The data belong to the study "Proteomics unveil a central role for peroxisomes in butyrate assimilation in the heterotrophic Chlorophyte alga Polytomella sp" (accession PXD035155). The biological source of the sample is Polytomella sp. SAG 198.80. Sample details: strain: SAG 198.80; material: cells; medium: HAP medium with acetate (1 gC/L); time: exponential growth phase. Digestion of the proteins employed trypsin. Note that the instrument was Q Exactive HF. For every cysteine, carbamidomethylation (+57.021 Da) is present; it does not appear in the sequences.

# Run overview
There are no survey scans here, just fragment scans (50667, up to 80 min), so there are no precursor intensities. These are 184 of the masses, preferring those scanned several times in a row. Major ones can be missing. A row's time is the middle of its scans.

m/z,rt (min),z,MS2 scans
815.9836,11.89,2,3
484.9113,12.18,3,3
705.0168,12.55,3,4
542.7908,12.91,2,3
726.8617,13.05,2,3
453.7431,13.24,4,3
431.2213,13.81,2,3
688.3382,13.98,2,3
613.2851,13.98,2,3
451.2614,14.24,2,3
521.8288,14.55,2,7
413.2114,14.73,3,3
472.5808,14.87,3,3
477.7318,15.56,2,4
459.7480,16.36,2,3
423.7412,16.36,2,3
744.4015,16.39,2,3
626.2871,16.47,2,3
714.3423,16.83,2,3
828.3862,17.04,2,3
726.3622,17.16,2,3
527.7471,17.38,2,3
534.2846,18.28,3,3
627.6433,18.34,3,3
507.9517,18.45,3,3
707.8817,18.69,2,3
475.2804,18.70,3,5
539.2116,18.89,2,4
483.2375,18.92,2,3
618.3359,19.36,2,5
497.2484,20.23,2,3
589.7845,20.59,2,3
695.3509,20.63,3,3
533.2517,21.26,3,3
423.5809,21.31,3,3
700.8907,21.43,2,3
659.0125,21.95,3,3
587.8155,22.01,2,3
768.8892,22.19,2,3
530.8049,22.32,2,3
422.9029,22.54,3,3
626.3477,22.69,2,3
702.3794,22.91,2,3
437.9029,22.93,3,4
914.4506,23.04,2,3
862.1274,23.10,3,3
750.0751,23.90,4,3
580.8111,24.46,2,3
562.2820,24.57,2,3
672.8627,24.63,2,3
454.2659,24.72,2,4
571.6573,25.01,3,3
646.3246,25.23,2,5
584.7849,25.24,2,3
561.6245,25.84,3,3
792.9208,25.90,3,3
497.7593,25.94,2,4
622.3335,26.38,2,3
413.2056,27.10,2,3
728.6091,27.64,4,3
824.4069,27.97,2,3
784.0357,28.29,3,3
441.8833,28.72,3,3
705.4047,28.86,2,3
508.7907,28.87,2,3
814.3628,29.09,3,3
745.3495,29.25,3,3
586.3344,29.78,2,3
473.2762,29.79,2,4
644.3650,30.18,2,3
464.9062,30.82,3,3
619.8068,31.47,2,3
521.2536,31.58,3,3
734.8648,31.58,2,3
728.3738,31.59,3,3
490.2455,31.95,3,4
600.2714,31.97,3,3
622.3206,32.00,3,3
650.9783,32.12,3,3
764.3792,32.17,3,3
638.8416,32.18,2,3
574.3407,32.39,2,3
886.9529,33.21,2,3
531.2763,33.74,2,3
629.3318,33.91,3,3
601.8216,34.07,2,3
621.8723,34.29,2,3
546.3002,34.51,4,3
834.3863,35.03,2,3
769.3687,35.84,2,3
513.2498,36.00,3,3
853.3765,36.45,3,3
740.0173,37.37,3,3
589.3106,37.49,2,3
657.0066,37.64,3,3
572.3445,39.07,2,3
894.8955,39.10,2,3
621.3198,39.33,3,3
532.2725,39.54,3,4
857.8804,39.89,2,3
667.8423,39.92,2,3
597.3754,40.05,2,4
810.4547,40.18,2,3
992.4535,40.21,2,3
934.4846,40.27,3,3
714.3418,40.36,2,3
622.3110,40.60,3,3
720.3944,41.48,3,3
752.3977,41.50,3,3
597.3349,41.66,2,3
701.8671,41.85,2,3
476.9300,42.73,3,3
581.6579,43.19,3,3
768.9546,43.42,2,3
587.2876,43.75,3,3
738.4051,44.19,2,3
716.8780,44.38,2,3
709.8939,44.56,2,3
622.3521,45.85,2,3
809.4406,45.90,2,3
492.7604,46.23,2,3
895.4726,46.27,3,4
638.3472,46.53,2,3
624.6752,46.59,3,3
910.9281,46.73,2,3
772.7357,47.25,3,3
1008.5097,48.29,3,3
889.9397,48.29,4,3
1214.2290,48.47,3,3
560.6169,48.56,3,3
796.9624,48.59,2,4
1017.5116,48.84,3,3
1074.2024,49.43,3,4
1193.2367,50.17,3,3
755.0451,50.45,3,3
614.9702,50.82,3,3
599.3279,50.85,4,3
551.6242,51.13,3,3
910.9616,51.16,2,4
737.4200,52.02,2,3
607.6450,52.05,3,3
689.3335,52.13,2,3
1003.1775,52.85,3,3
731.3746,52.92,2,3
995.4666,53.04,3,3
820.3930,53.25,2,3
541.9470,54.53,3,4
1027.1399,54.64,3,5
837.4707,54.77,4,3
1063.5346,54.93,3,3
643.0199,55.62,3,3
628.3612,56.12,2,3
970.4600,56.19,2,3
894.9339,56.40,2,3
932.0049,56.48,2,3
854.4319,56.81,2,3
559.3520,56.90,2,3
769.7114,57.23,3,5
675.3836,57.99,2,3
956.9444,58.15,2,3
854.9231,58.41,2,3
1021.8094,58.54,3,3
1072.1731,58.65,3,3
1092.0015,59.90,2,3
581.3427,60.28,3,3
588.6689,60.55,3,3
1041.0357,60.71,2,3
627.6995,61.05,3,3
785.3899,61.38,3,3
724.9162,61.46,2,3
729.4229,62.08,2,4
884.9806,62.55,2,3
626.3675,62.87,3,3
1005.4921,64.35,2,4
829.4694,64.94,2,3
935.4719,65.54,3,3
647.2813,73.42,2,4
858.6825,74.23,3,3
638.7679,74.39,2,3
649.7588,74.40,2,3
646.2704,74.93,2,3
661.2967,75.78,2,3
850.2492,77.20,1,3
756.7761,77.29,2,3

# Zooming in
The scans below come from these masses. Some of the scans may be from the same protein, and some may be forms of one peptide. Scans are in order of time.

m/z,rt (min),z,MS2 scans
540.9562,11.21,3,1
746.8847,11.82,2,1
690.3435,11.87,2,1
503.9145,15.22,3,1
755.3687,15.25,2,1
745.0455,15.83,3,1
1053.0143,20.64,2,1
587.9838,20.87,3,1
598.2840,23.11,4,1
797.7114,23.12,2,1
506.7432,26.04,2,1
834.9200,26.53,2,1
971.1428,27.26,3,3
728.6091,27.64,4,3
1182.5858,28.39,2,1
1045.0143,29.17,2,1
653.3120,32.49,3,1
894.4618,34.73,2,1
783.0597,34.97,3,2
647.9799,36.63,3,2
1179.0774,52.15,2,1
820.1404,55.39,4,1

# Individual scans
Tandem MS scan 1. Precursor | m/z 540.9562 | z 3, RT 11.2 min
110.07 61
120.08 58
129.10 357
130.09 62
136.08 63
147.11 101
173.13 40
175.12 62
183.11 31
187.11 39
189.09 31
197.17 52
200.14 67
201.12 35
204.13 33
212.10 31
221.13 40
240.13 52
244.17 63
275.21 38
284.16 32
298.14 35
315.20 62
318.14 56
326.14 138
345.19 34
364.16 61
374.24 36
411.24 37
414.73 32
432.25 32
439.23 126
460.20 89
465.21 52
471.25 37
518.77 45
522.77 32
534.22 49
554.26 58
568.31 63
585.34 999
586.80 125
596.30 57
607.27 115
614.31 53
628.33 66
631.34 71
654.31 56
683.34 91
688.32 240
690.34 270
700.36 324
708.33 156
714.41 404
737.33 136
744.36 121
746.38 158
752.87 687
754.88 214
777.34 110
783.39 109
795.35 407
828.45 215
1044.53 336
Candidates, best first:
1. KISTFSEKDPNNIK [almost certain]
Protein: Glyceraldehyde-3-phosphate dehydrogenase (PPAR00522_LOCUS9514, A0A7S0V1G1, Polytomella parva)
Peak annotations: 147.11 = y1 +K; 374.24 = y3 +NI; 585.34 = y5 +PN; 700.36 = y6 +D; 828.45 = y7 +K; 414.73 = y7++; 1044.53 = y9 +SE; 522.77 = y9++; 596.30 = y10++ +F; 690.34 = y12++ +ST; 518.77 = b9++; 129.10 = y1-H2O; 130.09 = y1-NH3; 471.25 = y4-NH3; 568.31 = y5-NH3; 683.34 = y6-NH3; 326.14 = internal PNN; 439.23 = internal PNNI; 460.20 = internal SEKD; 120.08 = Imm-F

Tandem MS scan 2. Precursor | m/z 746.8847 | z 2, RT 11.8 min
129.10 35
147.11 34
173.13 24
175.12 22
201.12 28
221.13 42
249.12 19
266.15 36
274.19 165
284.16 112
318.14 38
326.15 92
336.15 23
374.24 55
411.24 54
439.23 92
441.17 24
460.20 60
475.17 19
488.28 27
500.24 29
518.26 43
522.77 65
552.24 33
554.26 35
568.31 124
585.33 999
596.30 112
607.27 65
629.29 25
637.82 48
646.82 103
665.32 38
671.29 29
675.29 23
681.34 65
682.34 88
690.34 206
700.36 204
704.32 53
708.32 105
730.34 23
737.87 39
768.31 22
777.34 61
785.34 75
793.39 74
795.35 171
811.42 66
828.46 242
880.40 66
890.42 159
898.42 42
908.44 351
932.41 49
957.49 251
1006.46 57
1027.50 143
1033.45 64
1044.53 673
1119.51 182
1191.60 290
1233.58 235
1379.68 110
Compared with scan 1, the neutral mass is about 128.09 Da lighter. The peaks in common include that scan's y3, y5, y6, y7, y9, y9++, y10++ and y12++.
Candidates, best first:
1. ISTFSEKDPNNIK [almost certain]
Protein: Glyceraldehyde-3-phosphate dehydrogenase (PPAR00522_LOCUS9514, A0A7S0V1G1, Polytomella parva)
Peak annotations: 147.11 = y1 +K; 374.24 = y3 +NI; 488.28 = y4 +N; 585.33 = y5 +P; 700.36 = y6 +D; 828.46 = y7 +K; 957.49 = y8 +E; 1044.53 = y9 +S; 522.77 = y9++; 1191.60 = y10 +F; 596.30 = y10++; 646.82 = y11++ +T; 1379.68 = y12 +S; 690.34 = y12++; 201.12 = b2 +IS; 908.44 = b8; 1233.58 = b11 +PNN; 129.10 = y1-H2O; 568.31 = y5-NH3; 682.34 = y6-H2O; 1027.50 = y9-NH3; 637.82 = y11-H2O++; 681.34 = y12-H2O++; 284.16 = b3-H2O; 518.26 = b5-H2O; 890.42 = b8-H2O; 173.13 = a2; 221.13 = internal TF-CO; 249.12 = internal TF; 318.14 = internal STF-H2O; 326.15 = internal PNN; 336.15 = internal STF; 439.23 = internal PNNI; 441.17 = internal DPNN; 460.20 = internal SEKD

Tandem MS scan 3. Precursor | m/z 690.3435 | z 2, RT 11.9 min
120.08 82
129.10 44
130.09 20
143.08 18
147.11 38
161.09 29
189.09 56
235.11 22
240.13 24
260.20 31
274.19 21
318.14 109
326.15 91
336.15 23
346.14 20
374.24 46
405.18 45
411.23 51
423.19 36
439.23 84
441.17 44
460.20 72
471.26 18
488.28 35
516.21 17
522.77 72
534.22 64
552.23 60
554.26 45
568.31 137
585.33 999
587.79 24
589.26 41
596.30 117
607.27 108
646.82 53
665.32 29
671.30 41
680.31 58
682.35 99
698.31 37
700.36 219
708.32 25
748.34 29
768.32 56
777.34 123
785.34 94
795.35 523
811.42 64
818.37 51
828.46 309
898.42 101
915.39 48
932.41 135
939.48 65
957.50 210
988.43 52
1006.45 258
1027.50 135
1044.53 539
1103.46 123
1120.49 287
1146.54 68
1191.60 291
Relative to scan 2, this peptide measures about 113.08 Da lighter. Shared peaks include scan 2's y5, y6, y7, y8, y9, y9++, y10 and y10++. Moved by the same mass: that scan's b8 to 795.35 (b7 here), b11 to 1120.49 (b10 here).
Candidates, best first:
1. STFSEKDPNNIK [almost certain]
Protein: Glyceraldehyde-3-phosphate dehydrogenase (PPAR00522_LOCUS9514, A0A7S0V1G1, Polytomella parva)
Peak annotations: 147.11 = y1 +K; 260.20 = y2 +I; 374.24 = y3 +N; 488.28 = y4 +N; 585.33 = y5 +P; 700.36 = y6 +D; 828.46 = y7 +K; 957.50 = y8 +E; 1044.53 = y9 +S; 522.77 = y9++; 1191.60 = y10 +F; 596.30 = y10++; 189.09 = b2 +ST; 336.15 = b3 +F; 423.19 = b4 +S; 552.23 = b5 +E; 795.35 = b7 +KD; 1006.45 = b9 +PN; 1120.49 = b10 +N; 129.10 = y1-H2O; 130.09 = y1-NH3; 471.26 = y4-NH3; 568.31 = y5-NH3; 682.35 = y6-H2O; 939.48 = y8-H2O; 1027.50 = y9-NH3; 587.79 = y10-NH3++; 318.14 = b3-H2O; 405.18 = b4-H2O; 534.22 = b5-H2O; 777.34 = b7-H2O; 1103.46 = b10-NH3; 161.09 = a2; 235.11 = internal FS; 326.15 = internal PNN; 439.23 = internal PNNI; 441.17 = internal DPNN; 460.20 = internal SEKD; 120.08 = Imm-F

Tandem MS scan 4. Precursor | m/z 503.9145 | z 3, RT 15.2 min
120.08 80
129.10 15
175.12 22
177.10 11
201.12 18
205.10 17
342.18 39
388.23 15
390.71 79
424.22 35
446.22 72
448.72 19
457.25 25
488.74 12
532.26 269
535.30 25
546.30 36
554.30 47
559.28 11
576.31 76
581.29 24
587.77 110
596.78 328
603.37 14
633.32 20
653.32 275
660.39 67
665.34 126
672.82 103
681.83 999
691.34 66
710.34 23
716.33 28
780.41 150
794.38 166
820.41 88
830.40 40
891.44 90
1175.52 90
Candidates, best first:
1. FGLESERDNSLSR [almost certain]
Protein: RRM domain-containing protein (PPAR00522_LOCUS2162, A0A7S0YE99, Polytomella parva)
Peak annotations: 175.12 = y1 +R; 576.31 = y5; 691.34 = y6 +D; 424.22 = y7++ +R; 488.74 = y8++ +E; 532.26 = y9++ +S; 596.78 = y10++ +E; 653.32 = y11++ +L; 681.83 = y12++ +G; 205.10 = b2 +FG; 559.28 = y5-NH3; 1175.52 = y10-NH3; 587.77 = y10-H2O++; 672.82 = y12-H2O++; 177.10 = a2; 201.12 = internal SL; 120.08 = Imm-F

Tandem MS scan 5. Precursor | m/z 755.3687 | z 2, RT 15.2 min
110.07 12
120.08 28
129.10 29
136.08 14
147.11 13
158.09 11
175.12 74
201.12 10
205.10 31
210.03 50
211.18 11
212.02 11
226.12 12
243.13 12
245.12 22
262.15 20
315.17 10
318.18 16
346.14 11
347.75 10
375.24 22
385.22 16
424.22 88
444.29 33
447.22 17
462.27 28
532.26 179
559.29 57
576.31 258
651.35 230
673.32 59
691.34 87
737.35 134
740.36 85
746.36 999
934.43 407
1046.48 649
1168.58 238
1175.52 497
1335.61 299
The same neutral mass as scan 4, in a different charge state and at about the same time. The peaks in common include that scan's b2, y1, y5, y6, y7++ and y9++.
Candidates, best first:
1. FGLESERDNSLSR [almost certain]
Protein: RRM domain-containing protein (PPAR00522_LOCUS2162, A0A7S0YE99, Polytomella parva)
Peak annotations: 175.12 = y1 +R; 262.15 = y2 +S; 375.24 = y3 +L; 462.27 = y4 +S; 576.31 = y5 +N; 691.34 = y6 +D; 424.22 = y7++ +R; 532.26 = y9++ +SE; 205.10 = b2 +FG; 318.18 = b3 +L; 447.22 = b4 +E; 934.43 = b8; 1335.61 = b12; 158.09 = y1-NH3; 245.12 = y2-NH3; 559.29 = y5-NH3; 673.32 = y6-H2O; 1046.48 = y9-NH3; 1175.52 = y10-NH3; 746.36 = parent-H2O++; 201.12 = internal SL; 243.13 = internal LE; 315.17 = internal NSL; 120.08 = Imm-F

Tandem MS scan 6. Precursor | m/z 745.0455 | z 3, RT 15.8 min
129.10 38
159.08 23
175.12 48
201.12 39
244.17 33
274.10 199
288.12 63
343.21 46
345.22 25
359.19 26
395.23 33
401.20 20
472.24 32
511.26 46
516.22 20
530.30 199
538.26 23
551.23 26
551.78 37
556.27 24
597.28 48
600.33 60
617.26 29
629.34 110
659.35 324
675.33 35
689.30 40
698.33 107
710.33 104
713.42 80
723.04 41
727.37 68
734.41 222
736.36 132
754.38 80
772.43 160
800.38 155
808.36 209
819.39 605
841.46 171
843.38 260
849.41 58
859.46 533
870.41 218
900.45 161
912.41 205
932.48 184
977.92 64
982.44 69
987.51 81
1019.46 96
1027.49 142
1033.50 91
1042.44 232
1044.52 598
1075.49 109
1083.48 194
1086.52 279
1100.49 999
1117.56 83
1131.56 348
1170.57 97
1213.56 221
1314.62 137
Candidates, best first:
1. KSAEIALQNM[Oxidation]SGQSIEGQAVR [almost certain]
Protein: RRM domain-containing protein (PPAR00522_LOCUS2162, A0A7S0YE99, Polytomella parva)
Peak annotations: 175.12 = y1 +R; 345.22 = y3 +AV; 530.30 = y5 +GQ; 659.35 = y6 +E; 772.43 = y7 +I; 859.46 = y8 +S; 987.51 = y9 +Q; 1131.56 = y11 +SG; 600.33 = b6; 713.42 = b7 +L; 551.78 = b10++ +QNM[Oxidation]; 841.46 = y8-H2O; 900.45 = y17-H2O++; 1044.52 = y20-NH3++; 288.12 = internal SAE; 401.20 = internal SAEI

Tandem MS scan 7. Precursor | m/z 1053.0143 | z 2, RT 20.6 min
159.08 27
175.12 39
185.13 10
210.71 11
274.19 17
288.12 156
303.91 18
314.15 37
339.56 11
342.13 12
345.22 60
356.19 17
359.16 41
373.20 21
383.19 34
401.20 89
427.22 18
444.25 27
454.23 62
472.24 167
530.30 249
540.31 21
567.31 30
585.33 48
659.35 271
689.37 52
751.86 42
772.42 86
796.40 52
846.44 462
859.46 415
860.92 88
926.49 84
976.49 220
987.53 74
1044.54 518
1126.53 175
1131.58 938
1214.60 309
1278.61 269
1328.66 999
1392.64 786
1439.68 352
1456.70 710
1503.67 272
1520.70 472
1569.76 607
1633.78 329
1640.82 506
Relative to scan 6, the neutral mass is about 128.10 Da lighter. The peaks in common include scan 6's y1, y3, y5, y6, y7, y8, y9 and y11. Shifted by that mass: scan 6's b6 to 472.24 (b5 here), b7 to 585.33 (b6 here).
Candidates, best first:
1. SAEIALQNM[Oxidation]SGQSIEGQAVR [almost certain]
Protein: RRM domain-containing protein (PPAR00522_LOCUS2162, A0A7S0YE99, Polytomella parva)
Peak annotations: 175.12 = y1 +R; 274.19 = y2 +V; 345.22 = y3 +A; 530.30 = y5 +GQ; 659.35 = y6 +E; 772.42 = y7 +I; 859.46 = y8 +S; 987.53 = y9 +Q; 1044.54 = y10 +G; 1131.58 = y11 +S; 1278.61 = y12 +M[Oxidation]; 1392.64 = y13 +N; 1520.70 = y14 +Q; 1633.78 = y15 +L; 159.08 = b2 +SA; 288.12 = b3 +E; 401.20 = b4 +I; 472.24 = b5 +A; 585.33 = b6 +L; 1328.66 = y13-CH4SO; 1456.70 = y14-CH4SO; 1503.67 = y14-NH3; 751.86 = y14-H2O++; 383.19 = b4-H2O; 454.23 = b5-H2O; 567.31 = b6-H2O; 444.25 = a5; 185.13 = internal IA

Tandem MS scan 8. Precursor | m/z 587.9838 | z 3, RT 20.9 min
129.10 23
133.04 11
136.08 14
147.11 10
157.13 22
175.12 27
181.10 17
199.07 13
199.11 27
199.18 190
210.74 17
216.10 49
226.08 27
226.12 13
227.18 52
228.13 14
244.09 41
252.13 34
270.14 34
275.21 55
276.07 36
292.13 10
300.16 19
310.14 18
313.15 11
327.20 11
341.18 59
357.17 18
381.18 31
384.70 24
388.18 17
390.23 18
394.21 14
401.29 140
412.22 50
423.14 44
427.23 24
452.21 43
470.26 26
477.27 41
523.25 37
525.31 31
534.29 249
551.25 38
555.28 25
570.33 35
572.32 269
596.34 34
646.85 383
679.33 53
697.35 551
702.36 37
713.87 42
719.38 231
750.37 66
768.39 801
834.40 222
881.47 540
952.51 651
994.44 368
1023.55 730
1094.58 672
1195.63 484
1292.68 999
Candidates, best first:
1. IINEPTAAAIAYGSDKK [more likely than not]
Peak annotations: 147.11 = y1 +K; 275.21 = y2 +K; 390.23 = y3 +D; 477.27 = y4 +S; 534.29 = y5 +G; 697.35 = y6 +Y; 768.39 = y7 +A; 384.70 = y7++; 952.51 = y9 +AI; 1023.55 = y10 +A; 1094.58 = y11 +A; 1195.63 = y12 +T; 1292.68 = y13 +P; 646.85 = y13++; 227.18 = b2 +II; 470.26 = b4 +NE; 881.47 = b9; 129.10 = y1-H2O; 679.33 = y6-H2O; 750.37 = y7-H2O; 702.36 = y14-H2O++; 199.18 = a2; 181.10 = internal PT-H2O; 199.11 = internal PT; 216.10 = internal NE-CO; 226.08 = internal NE-H2O; 228.13 = internal IN; 244.09 = internal NE; 252.13 = internal PTA-H2O; 270.14 = internal PTA; 292.13 = internal AYG; 327.20 = internal AAAI; 341.18 = internal PTAA; 357.17 = internal INE; 388.18 = internal GSDK; 412.22 = internal PTAAA; 525.31 = internal PTAAAI; 136.08 = Imm-Y

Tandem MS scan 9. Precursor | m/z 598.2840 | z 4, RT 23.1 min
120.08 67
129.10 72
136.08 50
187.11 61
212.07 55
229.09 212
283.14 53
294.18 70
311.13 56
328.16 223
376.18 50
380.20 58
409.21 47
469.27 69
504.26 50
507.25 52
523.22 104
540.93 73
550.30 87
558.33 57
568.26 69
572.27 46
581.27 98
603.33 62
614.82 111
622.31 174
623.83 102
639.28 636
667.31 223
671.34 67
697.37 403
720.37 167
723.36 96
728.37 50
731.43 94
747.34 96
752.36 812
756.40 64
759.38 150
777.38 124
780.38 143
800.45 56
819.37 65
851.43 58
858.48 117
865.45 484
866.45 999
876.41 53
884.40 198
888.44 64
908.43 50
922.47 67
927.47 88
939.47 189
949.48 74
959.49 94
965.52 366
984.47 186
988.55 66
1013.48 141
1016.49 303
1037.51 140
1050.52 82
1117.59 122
Candidates, best first:
1. VPFYDQSCFEEEKKVEVEK [highly likely]
Protein: Uncharacterized protein (PPAR00522_LOCUS15655, A0A7S0V736, Polytomella parva)
Peak annotations: 504.26 = y4; 603.33 = y5 +V; 731.43 = y6 +K; 988.55 = y8 +EK; 1117.59 = y9 +E; 623.83 = y10++ +E; 697.37 = y11++ +F; 777.38 = y12++ +C; 129.10 = y1-H2O; 550.30 = y9-H2O++; 614.82 = y10-H2O++; 876.41 = y14-NH3++; 819.37 = b7-H2O; 120.08 = Imm-F; 136.08 = Imm-Y

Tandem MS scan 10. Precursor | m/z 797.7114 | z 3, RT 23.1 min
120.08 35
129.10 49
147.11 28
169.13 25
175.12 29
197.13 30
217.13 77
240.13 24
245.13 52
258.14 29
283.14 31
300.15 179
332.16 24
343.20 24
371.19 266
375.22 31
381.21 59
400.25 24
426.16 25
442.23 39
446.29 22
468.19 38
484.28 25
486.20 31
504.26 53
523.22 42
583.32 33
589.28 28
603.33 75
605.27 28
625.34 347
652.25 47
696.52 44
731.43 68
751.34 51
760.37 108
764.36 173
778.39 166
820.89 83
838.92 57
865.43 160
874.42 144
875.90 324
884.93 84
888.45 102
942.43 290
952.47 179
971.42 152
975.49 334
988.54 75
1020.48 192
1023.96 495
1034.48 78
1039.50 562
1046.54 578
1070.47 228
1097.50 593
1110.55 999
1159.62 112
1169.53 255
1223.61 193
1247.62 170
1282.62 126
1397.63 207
Candidates, best first:
1. VPFYDQSCFEEEKKVEVEK via the M+1 peak [almost certain]
Protein: Uncharacterized protein (PPAR00522_LOCUS15655, A0A7S0V736, Polytomella parva)
Peak annotations: 147.11 = y1 +K; 375.22 = y3 +VE; 504.26 = y4 +E; 603.33 = y5 +V; 731.43 = y6 +K; 820.89 = y13++; 884.93 = y14++ +Q; 942.43 = y15++ +D; 1023.96 = y16++ +Y; 1097.50 = y17++ +F; 764.36 = y18+++ +P; 197.13 = b2 +VP; 129.10 = y1-H2O; 258.14 = y2-H2O; 169.13 = a2; 426.16 = internal FYD; 523.22 = internal PFYD; 120.08 = Imm-F

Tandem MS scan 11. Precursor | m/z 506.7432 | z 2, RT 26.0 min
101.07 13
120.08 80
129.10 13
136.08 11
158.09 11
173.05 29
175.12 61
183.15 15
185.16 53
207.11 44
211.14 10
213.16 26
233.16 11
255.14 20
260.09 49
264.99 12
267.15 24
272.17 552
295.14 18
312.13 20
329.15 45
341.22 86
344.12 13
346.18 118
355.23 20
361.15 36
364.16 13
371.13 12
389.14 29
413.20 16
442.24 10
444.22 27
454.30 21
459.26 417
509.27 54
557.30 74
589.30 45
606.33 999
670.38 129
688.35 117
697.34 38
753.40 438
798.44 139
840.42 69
Candidates, best first:
1. DGSFFINGR [almost certain]
Protein: Glyceraldehyde-3-phosphate dehydrogenase (PPAR00522_LOCUS9514, A0A7S0V1G1, Polytomella parva)
Peak annotations: 175.12 = y1 +R; 346.18 = y3 +NG; 459.26 = y4 +I; 606.33 = y5 +F; 753.40 = y6 +F; 840.42 = y7 +S; 173.05 = b2 +DG; 260.09 = b3 +S; 158.09 = y1-NH3; 329.15 = y3-NH3; 442.24 = y4-NH3; 589.30 = y5-NH3; 389.14 = b4-H2O; 267.15 = internal FF-CO; 295.14 = internal FF; 120.08 = Imm-F
Probably co-isolated: VLQLIGDPR/2 at m/z 505.80, with 213.16 = b2; 272.17 = y2; 341.22 = b3; 444.22 = y4; 454.30 = b4; 557.30 = y5; 670.38 = y6; 798.44 = y7

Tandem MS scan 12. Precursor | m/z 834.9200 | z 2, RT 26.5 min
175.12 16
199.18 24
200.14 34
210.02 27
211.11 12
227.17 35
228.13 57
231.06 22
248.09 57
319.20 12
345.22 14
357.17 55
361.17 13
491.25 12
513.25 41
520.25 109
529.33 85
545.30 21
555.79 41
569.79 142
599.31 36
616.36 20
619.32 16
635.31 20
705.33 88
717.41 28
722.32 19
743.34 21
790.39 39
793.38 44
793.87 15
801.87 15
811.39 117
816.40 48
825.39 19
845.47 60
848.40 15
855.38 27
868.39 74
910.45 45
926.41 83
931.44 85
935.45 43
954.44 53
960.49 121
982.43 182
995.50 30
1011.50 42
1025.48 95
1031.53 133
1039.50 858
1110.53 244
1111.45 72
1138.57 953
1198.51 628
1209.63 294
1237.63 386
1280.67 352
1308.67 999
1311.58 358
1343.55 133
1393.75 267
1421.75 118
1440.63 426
Candidates, best first:
1. IAEERPDVEVVAIND [almost certain]
Protein: Glyceraldehyde-3-phosphate dehydrogenase (PPAR00522_LOCUS9514, A0A7S0V1G1, Polytomella parva)
Peak annotations: 248.09 = y2 +ND; 361.17 = y3 +I; 599.31 = b5; 811.39 = b7 +PD; 910.45 = b8 +V; 1039.50 = b9 +E; 520.25 = b9++; 1138.57 = b10 +V; 569.79 = b10++; 1237.63 = b11 +V; 619.32 = b11++; 1308.67 = b12 +A; 1421.75 = b13 +I; 231.06 = y2-NH3; 793.38 = b7-H2O; 1011.50 = a9; 1209.63 = a11; 1280.67 = a12; 1393.75 = a13; 200.14 = internal IN-CO; 228.13 = internal IN

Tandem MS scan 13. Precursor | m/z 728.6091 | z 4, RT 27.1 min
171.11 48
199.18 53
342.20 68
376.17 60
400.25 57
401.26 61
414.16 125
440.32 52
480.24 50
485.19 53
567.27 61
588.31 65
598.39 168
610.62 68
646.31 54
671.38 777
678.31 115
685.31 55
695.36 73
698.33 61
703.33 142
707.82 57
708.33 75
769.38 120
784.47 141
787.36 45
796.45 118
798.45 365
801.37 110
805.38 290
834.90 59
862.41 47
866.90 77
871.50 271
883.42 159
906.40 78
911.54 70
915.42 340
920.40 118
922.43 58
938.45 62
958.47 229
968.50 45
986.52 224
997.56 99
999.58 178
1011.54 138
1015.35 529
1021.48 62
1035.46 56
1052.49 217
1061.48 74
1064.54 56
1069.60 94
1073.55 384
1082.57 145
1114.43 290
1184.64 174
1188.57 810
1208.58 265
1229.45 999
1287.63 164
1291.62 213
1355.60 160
Candidates, best first:
1. KVVISAPSNDAPMFVM[Oxidation]GVNNEKYDAAK [almost certain]
Protein: Glyceraldehyde-3-phosphate dehydrogenase (PPAR00522_LOCUS9514, A0A7S0V1G1, Polytomella parva)
Peak annotations: 567.27 = y5; 695.36 = y6 +K; 938.45 = y8 +NE; 1052.49 = y9 +N; 1208.58 = y11 +GV; 1355.60 = y12 +M[Oxidation]; 678.31 = y12++; 801.37 = y14++ +FV; 866.90 = y15++ +M; 915.42 = y16++ +P; 610.62 = y16+++; 440.32 = b4; 598.39 = b6 +SA; 1011.54 = b10; 1082.57 = b11 +A; 922.43 = b26+++; 1035.46 = y9-NH3; 1291.62 = y12-CH4SO; 646.31 = y12-CH4SO++; 769.38 = y14-CH4SO++; 834.90 = y15-CH4SO++; 883.42 = y16-CH4SO++; 376.17 = internal PMF; 414.16 = internal PSND; 485.19 = internal PSNDA

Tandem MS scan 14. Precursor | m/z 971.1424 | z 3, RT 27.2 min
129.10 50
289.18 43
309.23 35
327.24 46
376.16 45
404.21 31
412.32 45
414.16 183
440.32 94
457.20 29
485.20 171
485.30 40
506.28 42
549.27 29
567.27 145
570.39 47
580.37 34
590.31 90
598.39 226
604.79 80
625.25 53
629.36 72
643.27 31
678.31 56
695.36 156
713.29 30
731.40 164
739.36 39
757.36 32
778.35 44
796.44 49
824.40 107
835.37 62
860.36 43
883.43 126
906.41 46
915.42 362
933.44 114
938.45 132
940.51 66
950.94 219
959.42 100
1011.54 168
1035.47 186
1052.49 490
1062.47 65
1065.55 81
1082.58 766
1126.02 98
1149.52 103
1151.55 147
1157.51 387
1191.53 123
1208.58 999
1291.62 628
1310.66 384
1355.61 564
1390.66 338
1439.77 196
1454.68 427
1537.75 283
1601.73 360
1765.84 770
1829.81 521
The same neutral mass as scan 13, in a different charge state and at about the same time. Shared peaks include that scan's y5, y6, y8, y9, y11, y12, y12++ and y16++.
Candidates, best first:
1. KVVISAPSNDAPMFVM[Oxidation]GVNNEKYDAAK [almost certain]
Protein: Glyceraldehyde-3-phosphate dehydrogenase (PPAR00522_LOCUS9514, A0A7S0V1G1, Polytomella parva)
Peak annotations: 289.18 = y3 +AAK; 404.21 = y4 +D; 567.27 = y5 +Y; 695.36 = y6 +K; 824.40 = y7 +E; 938.45 = y8 +N; 1052.49 = y9 +N; 1151.55 = y10 +V; 1208.58 = y11 +G; 604.79 = y11++; 1355.61 = y12 +M[Oxidation]; 678.31 = y12++; 1454.68 = y13 +V; 1601.73 = y14 +F; 1829.81 = y16 +PM; 915.42 = y16++; 950.94 = y17++ +A; 1157.51 = y21++; 327.24 = b3 +KVV; 440.32 = b4 +I; 598.39 = b6 +SA; 1011.54 = b10; 506.28 = b10++; 1082.58 = b11 +A; 590.31 = b12++ +P; 1310.66 = b13 +M; 129.10 = y1-H2O; 549.27 = y5-H2O; 1035.47 = y9-NH3; 1191.53 = y11-NH3; 1291.62 = y12-CH4SO; 1537.75 = y14-CH4SO; 1765.84 = y16-CH4SO; 883.43 = y16-CH4SO++; 906.41 = y16-H2O++; 309.23 = b3-H2O; 580.37 = b6-H2O; 1065.55 = b11-NH3; 412.32 = a4; 570.39 = a6; 376.16 = internal PMF; 414.16 = internal PSND; 457.20 = internal VNNE; 485.20 = internal PSNDA

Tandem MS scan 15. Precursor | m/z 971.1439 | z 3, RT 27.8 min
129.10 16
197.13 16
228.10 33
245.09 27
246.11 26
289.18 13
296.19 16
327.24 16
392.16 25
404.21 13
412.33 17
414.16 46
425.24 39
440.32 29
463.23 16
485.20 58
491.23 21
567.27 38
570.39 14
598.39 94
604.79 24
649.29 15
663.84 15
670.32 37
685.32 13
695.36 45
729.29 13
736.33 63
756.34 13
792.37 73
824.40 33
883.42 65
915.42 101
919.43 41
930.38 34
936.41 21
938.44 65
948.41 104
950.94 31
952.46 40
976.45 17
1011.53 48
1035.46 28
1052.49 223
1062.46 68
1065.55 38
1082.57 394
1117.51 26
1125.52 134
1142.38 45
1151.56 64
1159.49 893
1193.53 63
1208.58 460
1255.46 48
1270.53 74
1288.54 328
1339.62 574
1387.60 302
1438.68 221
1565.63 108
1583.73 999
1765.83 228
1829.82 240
Same neutral mass as scan 13, at another charge. A modification may sit on another residue here, which would move the fragments between the two sites. The peaks in common include scan 13's b10, b11, y5, y6, y8, y9, y11 and y16++.
Candidates, best first:
1. KVVISAPSNDAPM[Oxidation]FVMGVNNEKYDAAK [almost certain]
Protein: Glyceraldehyde-3-phosphate dehydrogenase (PPAR00522_LOCUS9514, A0A7S0V1G1, Polytomella parva)
Peak annotations: 289.18 = y3 +AAK; 404.21 = y4 +D; 567.27 = y5 +Y; 695.36 = y6 +K; 824.40 = y7 +E; 938.44 = y8 +N; 1052.49 = y9 +N; 1151.56 = y10 +V; 1208.58 = y11 +G; 604.79 = y11++; 1339.62 = y12 +M; 670.32 = y12++; 1438.68 = y13 +V; 1829.82 = y16 +PM[Oxidation]F; 915.42 = y16++; 950.94 = y17++ +A; 327.24 = b3 +KVV; 440.32 = b4 +I; 598.39 = b6 +SA; 1011.53 = b10; 1082.57 = b11 +A; 663.84 = b13++ +PM[Oxidation]; 129.10 = y1-H2O; 1035.46 = y9-NH3; 883.42 = y16-CH4SO++; 1065.55 = b11-NH3; 412.33 = a4; 570.39 = a6; 392.16 = internal PM[Oxidation]F; 414.16 = internal PSND; 485.20 = internal PSNDA; 491.23 = internal PM[Oxidation]FV

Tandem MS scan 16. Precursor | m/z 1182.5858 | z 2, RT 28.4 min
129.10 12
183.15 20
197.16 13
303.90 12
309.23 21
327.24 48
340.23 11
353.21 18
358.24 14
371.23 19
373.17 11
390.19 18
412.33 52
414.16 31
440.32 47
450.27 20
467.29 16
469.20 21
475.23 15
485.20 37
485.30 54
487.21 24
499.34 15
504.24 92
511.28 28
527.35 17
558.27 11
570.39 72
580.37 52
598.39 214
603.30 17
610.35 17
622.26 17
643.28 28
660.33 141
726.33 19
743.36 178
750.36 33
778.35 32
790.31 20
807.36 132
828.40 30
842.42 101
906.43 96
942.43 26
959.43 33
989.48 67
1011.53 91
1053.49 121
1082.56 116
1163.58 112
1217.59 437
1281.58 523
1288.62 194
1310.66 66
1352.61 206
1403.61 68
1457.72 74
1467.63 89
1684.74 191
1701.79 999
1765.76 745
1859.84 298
Candidates, best first:
1. KVVISAPSNDAPMFVM[Oxidation]GVNNEK via the M+1 peak [almost certain]
Protein: Glyceraldehyde-3-phosphate dehydrogenase (PPAR00522_LOCUS9514, A0A7S0V1G1, Polytomella parva)
Peak annotations: 390.19 = y3 +NEK; 504.24 = y4 +N; 603.30 = y5 +V; 660.33 = y6 +G; 807.36 = y7 +M[Oxidation]; 906.43 = y8 +V; 1053.49 = y9 +F; 1281.58 = y11 +PM; 1352.61 = y12 +A; 1467.63 = y13 +D; 1765.76 = y16 +PSN; 327.24 = b3 +KVV; 440.32 = b4 +I; 527.35 = b5 +S; 598.39 = b6 +A; 1011.53 = b10; 1082.56 = b11 +A; 1310.66 = b13 +PM; 1457.72 = b14 +F; 129.10 = y1-H2O; 373.17 = y3-NH3; 487.21 = y4-NH3; 743.36 = y7-CH4SO; 1217.59 = y11-CH4SO; 1288.62 = y12-CH4SO; 1701.79 = y16-CH4SO; 1859.84 = y18-CH4SO; 309.23 = b3-H2O; 580.37 = b6-H2O; 412.33 = a4; 570.39 = a6; 371.23 = internal VISA; 414.16 = internal PSND; 475.23 = internal PMFV; 485.20 = internal PSNDA

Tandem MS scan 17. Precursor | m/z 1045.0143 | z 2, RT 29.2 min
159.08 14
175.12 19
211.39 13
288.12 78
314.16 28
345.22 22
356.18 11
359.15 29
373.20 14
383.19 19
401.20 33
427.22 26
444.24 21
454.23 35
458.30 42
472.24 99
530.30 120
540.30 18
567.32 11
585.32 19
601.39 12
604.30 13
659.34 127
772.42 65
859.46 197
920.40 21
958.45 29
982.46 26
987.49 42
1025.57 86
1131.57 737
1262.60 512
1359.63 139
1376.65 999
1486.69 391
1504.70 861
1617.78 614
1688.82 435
Relative to scan 7, the neutral mass is about 16.00 Da lighter. Shared peaks include scan 7's b6, y1, y3, y5, y6, y7, y8 and y11. Moved by the same mass: scan 7's y12 to 1262.60, y13 to 1376.65, y14 to 1504.70, y15 to 1617.78.
Candidates, best first:
1. SAEIALQNMSGQSIEGQAVR [almost certain]
Protein: RRM domain-containing protein (PPAR00522_LOCUS2162, A0A7S0YE99, Polytomella parva)
Peak annotations: 175.12 = y1 +R; 345.22 = y3 +AV; 530.30 = y5 +GQ; 659.34 = y6 +E; 772.42 = y7 +I; 859.46 = y8 +S; 1131.57 = y11 +SGQ; 1262.60 = y12 +M; 1376.65 = y13 +N; 1504.70 = y14 +Q; 1617.78 = y15 +L; 1688.82 = y16 +A; 159.08 = b2 +SA; 288.12 = b3 +E; 401.20 = b4 +I; 472.24 = b5 +A; 585.32 = b6 +L; 958.45 = b9 +QNM; 1359.63 = y13-NH3; 1486.69 = y14-H2O; 383.19 = b4-H2O; 454.23 = b5-H2O; 373.20 = a4; 444.24 = a5

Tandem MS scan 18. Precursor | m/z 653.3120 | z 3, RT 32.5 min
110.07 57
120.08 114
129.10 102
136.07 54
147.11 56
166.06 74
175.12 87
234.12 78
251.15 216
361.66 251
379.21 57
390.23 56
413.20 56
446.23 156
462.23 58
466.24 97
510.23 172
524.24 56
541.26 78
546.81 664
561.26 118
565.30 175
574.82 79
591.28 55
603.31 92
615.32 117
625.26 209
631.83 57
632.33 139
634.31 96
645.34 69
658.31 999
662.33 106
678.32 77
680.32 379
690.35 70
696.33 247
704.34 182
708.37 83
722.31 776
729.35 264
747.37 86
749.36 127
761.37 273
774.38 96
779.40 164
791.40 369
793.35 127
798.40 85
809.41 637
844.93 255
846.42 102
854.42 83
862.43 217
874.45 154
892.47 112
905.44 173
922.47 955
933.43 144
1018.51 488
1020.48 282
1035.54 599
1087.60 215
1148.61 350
Candidates, best first:
1. FKDEIGALSGFAPDSTM[Oxidation]R [almost certain]
Protein: Uncharacterized protein (PPAR00522_LOCUS15655, A0A7S0V736, Polytomella parva)
Peak annotations: 175.12 = y1 +R; 510.23 = y4 +STM[Oxidation]; 625.26 = y5 +D; 722.31 = y6 +P; 361.66 = y6++; 793.35 = y7 +A; 690.35 = b6; 761.37 = b7 +A; 874.45 = b8 +L; 1018.51 = b10 +SG; 446.23 = y4-CH4SO; 561.26 = y5-CH4SO; 658.31 = y6-CH4SO; 729.35 = y7-CH4SO; 933.43 = y9-CH4SO; 615.32 = b5-H2O; 120.08 = Imm-F
Probably co-isolated: IHQSITEILNKDFEAAK/3 at m/z 653.01, with 147.11 = y1; 251.15 = b2; 379.21 = b3; 466.24 = b4; 565.30 = y5; 680.32 = y6; 809.41 = b7; 1035.54 = y9

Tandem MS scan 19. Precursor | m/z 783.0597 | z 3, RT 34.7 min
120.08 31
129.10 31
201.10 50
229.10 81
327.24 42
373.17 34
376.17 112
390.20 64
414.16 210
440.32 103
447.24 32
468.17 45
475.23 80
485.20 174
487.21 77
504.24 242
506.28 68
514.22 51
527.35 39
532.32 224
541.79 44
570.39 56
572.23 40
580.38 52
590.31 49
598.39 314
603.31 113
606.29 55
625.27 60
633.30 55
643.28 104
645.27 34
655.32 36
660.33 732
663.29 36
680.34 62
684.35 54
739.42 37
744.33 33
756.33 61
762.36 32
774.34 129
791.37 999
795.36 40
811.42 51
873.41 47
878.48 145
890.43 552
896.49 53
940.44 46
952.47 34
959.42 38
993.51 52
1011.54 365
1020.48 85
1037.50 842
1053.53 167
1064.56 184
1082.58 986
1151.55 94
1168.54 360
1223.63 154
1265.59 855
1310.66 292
Compared with scan 14, the neutral mass is about 564.25 Da lighter. Recurring here: scan 14's b3, b4, b6, b10, b10++, b11, b12++ and b13. Moved by the same mass, divided by the ion's charge: scan 14's y12 to 791.37 (y7 here), y13 to 890.43 (y8 here), y14 to 1037.50 (y9 here), y16 to 1265.59 (y11 here), y16++ to 633.30 (y11++ here).
Candidates, best first:
1. KVVISAPSNDAPMFVMGVNNEK [almost certain]
Protein: Glyceraldehyde-3-phosphate dehydrogenase (PPAR00522_LOCUS9514, A0A7S0V1G1, Polytomella parva)
Peak annotations: 390.20 = y3 +NEK; 504.24 = y4 +N; 603.31 = y5 +V; 660.33 = y6 +G; 791.37 = y7 +M; 890.43 = y8 +V; 1037.50 = y9 +F; 1168.54 = y10 +M; 1265.59 = y11 +P; 633.30 = y11++; 327.24 = b3 +KVV; 440.32 = b4 +I; 527.35 = b5 +S; 598.39 = b6 +A; 1011.54 = b10; 506.28 = b10++; 1082.58 = b11 +A; 541.79 = b11++; 590.31 = b12++ +P; 1310.66 = b13 +M; 129.10 = y1-H2O; 373.17 = y3-NH3; 487.21 = y4-NH3; 774.34 = y7-NH3; 873.41 = y8-NH3; 1020.48 = y9-NH3; 580.38 = b6-H2O; 1064.56 = b11-H2O; 570.39 = a6; 201.10 = internal PM-CO; 229.10 = internal PM; 376.17 = internal PMF; 414.16 = internal PSND; 475.23 = internal PMFV; 485.20 = internal PSNDA; 663.29 = internal PMFVMG; 120.08 = Imm-F

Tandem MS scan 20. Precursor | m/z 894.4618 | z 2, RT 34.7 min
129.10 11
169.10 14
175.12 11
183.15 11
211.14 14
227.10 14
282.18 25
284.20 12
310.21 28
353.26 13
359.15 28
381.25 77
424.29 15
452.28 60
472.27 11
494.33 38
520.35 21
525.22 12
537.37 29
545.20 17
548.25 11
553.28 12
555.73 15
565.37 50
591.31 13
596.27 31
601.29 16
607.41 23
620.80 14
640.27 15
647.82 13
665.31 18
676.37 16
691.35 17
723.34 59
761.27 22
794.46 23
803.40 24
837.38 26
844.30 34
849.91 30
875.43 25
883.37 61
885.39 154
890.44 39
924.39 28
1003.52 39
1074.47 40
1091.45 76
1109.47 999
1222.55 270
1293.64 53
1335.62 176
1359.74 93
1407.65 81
Candidates, best first:
1. APIVALLPECGTSETTK via the M+1 peak [almost certain]
Protein: Uncharacterized protein (PPAR00522_LOCUS15655, A0A7S0V736, Polytomella parva)
Peak annotations: 723.34 = y7; 883.37 = y8 +C; 1109.47 = y10 +PE; 1222.55 = y11 +L; 1335.62 = y12 +L; 169.10 = b2 +AP; 282.18 = b3 +I; 381.25 = b4 +V; 452.28 = b5 +A; 565.37 = b6 +L; 129.10 = y1-H2O; 548.25 = y5-NH3; 1091.45 = y10-H2O; 424.29 = a5; 537.37 = a6; 183.15 = internal PI-CO; 211.14 = internal PI; 227.10 = internal PE; 284.20 = internal IVA; 310.21 = internal PIV; 494.33 = internal PIVAL; 545.20 = internal PECGT; 607.41 = internal PIVALL

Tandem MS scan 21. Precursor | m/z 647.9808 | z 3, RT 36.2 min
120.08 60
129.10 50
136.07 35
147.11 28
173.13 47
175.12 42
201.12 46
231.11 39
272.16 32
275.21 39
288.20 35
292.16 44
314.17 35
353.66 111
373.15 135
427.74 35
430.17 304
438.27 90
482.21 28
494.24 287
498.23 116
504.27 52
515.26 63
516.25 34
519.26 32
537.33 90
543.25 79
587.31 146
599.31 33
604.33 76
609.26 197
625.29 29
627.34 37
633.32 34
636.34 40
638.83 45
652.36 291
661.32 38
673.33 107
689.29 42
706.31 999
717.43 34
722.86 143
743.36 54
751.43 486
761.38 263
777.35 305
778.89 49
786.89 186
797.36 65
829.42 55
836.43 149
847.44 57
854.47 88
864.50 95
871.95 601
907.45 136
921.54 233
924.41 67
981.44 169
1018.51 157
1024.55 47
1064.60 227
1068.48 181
Against scan 18, this peptide measures about 15.99 Da lighter. Recurring here: scan 18's b7, b10 and y1. Moved by the same mass, divided by the ion's charge: that scan's y4 to 494.24, y5 to 609.26, y6 to 706.31, y6++ to 353.66, y7 to 777.35.
Candidates, best first:
1. FKDEIGALSGFAPDSTMR [almost certain]
Protein: Uncharacterized protein (PPAR00522_LOCUS15655, A0A7S0V736, Polytomella parva)
Peak annotations: 175.12 = y1 +R; 494.24 = y4 +STM; 609.26 = y5 +D; 706.31 = y6 +P; 353.66 = y6++; 777.35 = y7 +A; 924.41 = y8 +F; 981.44 = y9 +G; 1068.48 = y10 +S; 633.32 = b5; 761.38 = b7 +GA; 1018.51 = b10 +LSG; 689.29 = y6-NH3; 482.21 = y9-H2O++; 743.36 = b7-H2O; 272.16 = internal ALS; 120.08 = Imm-F

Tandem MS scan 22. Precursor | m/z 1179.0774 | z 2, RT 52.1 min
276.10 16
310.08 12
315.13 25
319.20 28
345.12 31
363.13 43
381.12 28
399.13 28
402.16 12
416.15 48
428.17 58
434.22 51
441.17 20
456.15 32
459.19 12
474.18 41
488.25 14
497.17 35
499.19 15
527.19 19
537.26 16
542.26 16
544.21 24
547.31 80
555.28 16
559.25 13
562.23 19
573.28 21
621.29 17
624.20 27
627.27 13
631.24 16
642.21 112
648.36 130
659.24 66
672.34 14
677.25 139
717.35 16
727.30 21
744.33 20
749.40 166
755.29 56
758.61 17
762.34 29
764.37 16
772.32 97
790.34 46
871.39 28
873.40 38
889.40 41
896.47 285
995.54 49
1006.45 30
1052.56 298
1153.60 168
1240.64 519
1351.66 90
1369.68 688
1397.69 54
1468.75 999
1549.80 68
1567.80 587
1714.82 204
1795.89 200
Candidates, best first:
1. W[Dioxidation]GSAGADIVVESTGVFTTLDTAK [more likely than not]
2. GW[Dioxidation]SAGADIVVESTGVFTTLDTAK [less likely]
Two adjacent residues could be the other way round.
Protein: Glyceraldehyde-3-phosphate dehydrogenase (PPAR00522_LOCUS9514, A0A7S0V1G1, Polytomella parva), if the peptide is right
Peak annotations (first sequence): 319.20 = y3 +TAK; 434.22 = y4 +D; 547.31 = y5 +L; 648.36 = y6 +T; 749.40 = y7 +T; 896.47 = y8 +F; 995.54 = y9 +V; 1052.56 = y10 +G; 1153.60 = y11 +T; 1240.64 = y12 +S; 1369.68 = y13 +E; 1468.75 = y14 +V; 1567.80 = y15 +V; 276.10 = b2 +W[Dioxidation]G; 363.13 = b3 +S; 562.23 = b6 +AGA; 677.25 = b7 +D; 790.34 = b8 +I; 889.40 = b9 +V; 1351.66 = y13-H2O; 1549.80 = y15-H2O; 345.12 = b3-H2O; 416.15 = b4-H2O; 544.21 = b6-H2O; 659.24 = b7-H2O; 772.32 = b8-H2O; 871.39 = b9-H2O; 762.34 = a8; 315.13 = internal AGAD

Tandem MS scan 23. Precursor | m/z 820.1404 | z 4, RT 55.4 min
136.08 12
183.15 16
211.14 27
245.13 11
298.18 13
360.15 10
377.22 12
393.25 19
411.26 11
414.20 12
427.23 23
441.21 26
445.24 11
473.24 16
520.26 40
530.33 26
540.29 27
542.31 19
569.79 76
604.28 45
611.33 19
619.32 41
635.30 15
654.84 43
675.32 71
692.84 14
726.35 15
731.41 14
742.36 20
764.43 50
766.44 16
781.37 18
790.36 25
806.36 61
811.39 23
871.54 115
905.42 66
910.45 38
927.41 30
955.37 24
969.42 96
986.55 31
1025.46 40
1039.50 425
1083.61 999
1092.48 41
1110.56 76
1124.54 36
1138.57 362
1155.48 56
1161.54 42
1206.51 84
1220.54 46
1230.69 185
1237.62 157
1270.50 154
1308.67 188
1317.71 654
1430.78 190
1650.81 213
Compared with scan 12, this peptide measures about 1608.71 Da heavier. Shared peaks include scan 12's b8, b9, b9++, b10, b10++, b11, b11++ and b12.
Candidates, best first:
1. IAEERPDVEVVAINDPFIDGEYMAYM[Oxidation]FK [almost certain]
Protein: Glyceraldehyde-3-phosphate dehydrogenase (PPAR00522_LOCUS9514, A0A7S0V1G1, Polytomella parva)
Peak annotations: 441.21 = y3 +M[Oxidation]FK; 604.28 = y4 +Y; 675.32 = y5 +A; 806.36 = y6 +M; 969.42 = y7 +Y; 1155.48 = y9 +GE; 1270.50 = y10 +D; 811.39 = b7; 910.45 = b8 +V; 1039.50 = b9 +E; 520.26 = b9++; 1138.57 = b10 +V; 569.79 = b10++; 1237.62 = b11 +V; 619.32 = b11++; 1308.67 = b12 +A; 654.84 = b12++; 1650.81 = b15 +IND; 377.22 = y3-CH4SO; 742.36 = y6-CH4SO; 905.42 = y7-CH4SO; 1206.51 = y10-CH4SO; 245.13 = internal PF; 360.15 = internal DPF; 414.20 = internal AIND; 136.08 = Imm-Y

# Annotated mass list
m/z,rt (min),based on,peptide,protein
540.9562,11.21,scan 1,KISTFSEKDPNNIK,Glyceraldehyde-3-phosphate dehydrogenase (A0A7S0V1G1)
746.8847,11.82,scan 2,ISTFSEKDPNNIK,Glyceraldehyde-3-phosphate dehydrogenase (A0A7S0V1G1)
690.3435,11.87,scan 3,STFSEKDPNNIK,Glyceraldehyde-3-phosphate dehydrogenase (A0A7S0V1G1)
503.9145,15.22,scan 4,FGLESERDNSLSR,RRM domain-containing protein (A0A7S0YE99)
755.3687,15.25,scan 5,FGLESERDNSLSR,RRM domain-containing protein (A0A7S0YE99)
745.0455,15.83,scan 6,KSAEIALQNM[Oxidation]SGQSIEGQAVR,RRM domain-containing protein (A0A7S0YE99)
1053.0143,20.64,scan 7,SAEIALQNM[Oxidation]SGQSIEGQAVR,RRM domain-containing protein (A0A7S0YE99)
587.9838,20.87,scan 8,IINEPTAAAIAYGSDKK (uncertain),-
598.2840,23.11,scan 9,VPFYDQSCFEEEKKVEVEK,Uncharacterized protein (A0A7S0V736)
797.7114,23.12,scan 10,VPFYDQSCFEEEKKVEVEK via the M+1 peak,Uncharacterized protein (A0A7S0V736)
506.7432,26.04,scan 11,DGSFFINGR,Glyceraldehyde-3-phosphate dehydrogenase (A0A7S0V1G1)
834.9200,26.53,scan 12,IAEERPDVEVVAIND,Glyceraldehyde-3-phosphate dehydrogenase (A0A7S0V1G1)
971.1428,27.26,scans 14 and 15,KVVISAPSNDAPMFVM[Oxidation]GVNNEKYDAAK,Glyceraldehyde-3-phosphate dehydrogenase (A0A7S0V1G1)
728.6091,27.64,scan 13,KVVISAPSNDAPMFVM[Oxidation]GVNNEKYDAAK,Glyceraldehyde-3-phosphate dehydrogenase (A0A7S0V1G1)
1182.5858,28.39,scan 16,KVVISAPSNDAPMFVM[Oxidation]GVNNEK via the M+1 peak,Glyceraldehyde-3-phosphate dehydrogenase (A0A7S0V1G1)
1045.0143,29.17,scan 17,SAEIALQNMSGQSIEGQAVR,RRM domain-containing protein (A0A7S0YE99)
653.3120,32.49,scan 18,FKDEIGALSGFAPDSTM[Oxidation]R,Uncharacterized protein (A0A7S0V736)
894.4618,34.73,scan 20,APIVALLPECGTSETTK via the M+1 peak,Uncharacterized protein (A0A7S0V736)
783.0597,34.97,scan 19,KVVISAPSNDAPMFVMGVNNEK,Glyceraldehyde-3-phosphate dehydrogenase (A0A7S0V1G1)
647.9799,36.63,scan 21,FKDEIGALSGFAPDSTMR,Uncharacterized protein (A0A7S0V736)
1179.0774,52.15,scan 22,W[Dioxidation]GSAGADIVVESTGVFTTLDTAK (uncertain),"Glyceraldehyde-3-phosphate dehydrogenase (A0A7S0V1G1), if the peptide is right"
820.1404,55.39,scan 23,IAEERPDVEVVAINDPFIDGEYMAYM[Oxidation]FK,Glyceraldehyde-3-phosphate dehydrogenase (A0A7S0V1G1)

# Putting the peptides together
- Scans 1, 2, 3, 11, 12, 13, 14, 15, 16, 19 and 23: 8 peptides of Glyceraldehyde-3-phosphate dehydrogenase (PPAR00522_LOCUS9514, A0A7S0V1G1, Polytomella parva). These scans cover residues 47-74, 91-113 and 145-171 of its 366 residues. Scan 22 may belong here too.
- Scans 4, 5, 6, 7 and 17: 3 peptides of RRM domain-containing protein (PPAR00522_LOCUS2162, A0A7S0YE99, Polytomella parva). These scans cover residues 56-68 and 157-177 of its 327 residues.
- Scans 9, 10, 18, 20 and 21: 3 peptides of Uncharacterized protein (PPAR00522_LOCUS15655, A0A7S0V736, Polytomella parva). These scans cover residues 302-318, 475-492 and 541-559 of its 594 residues.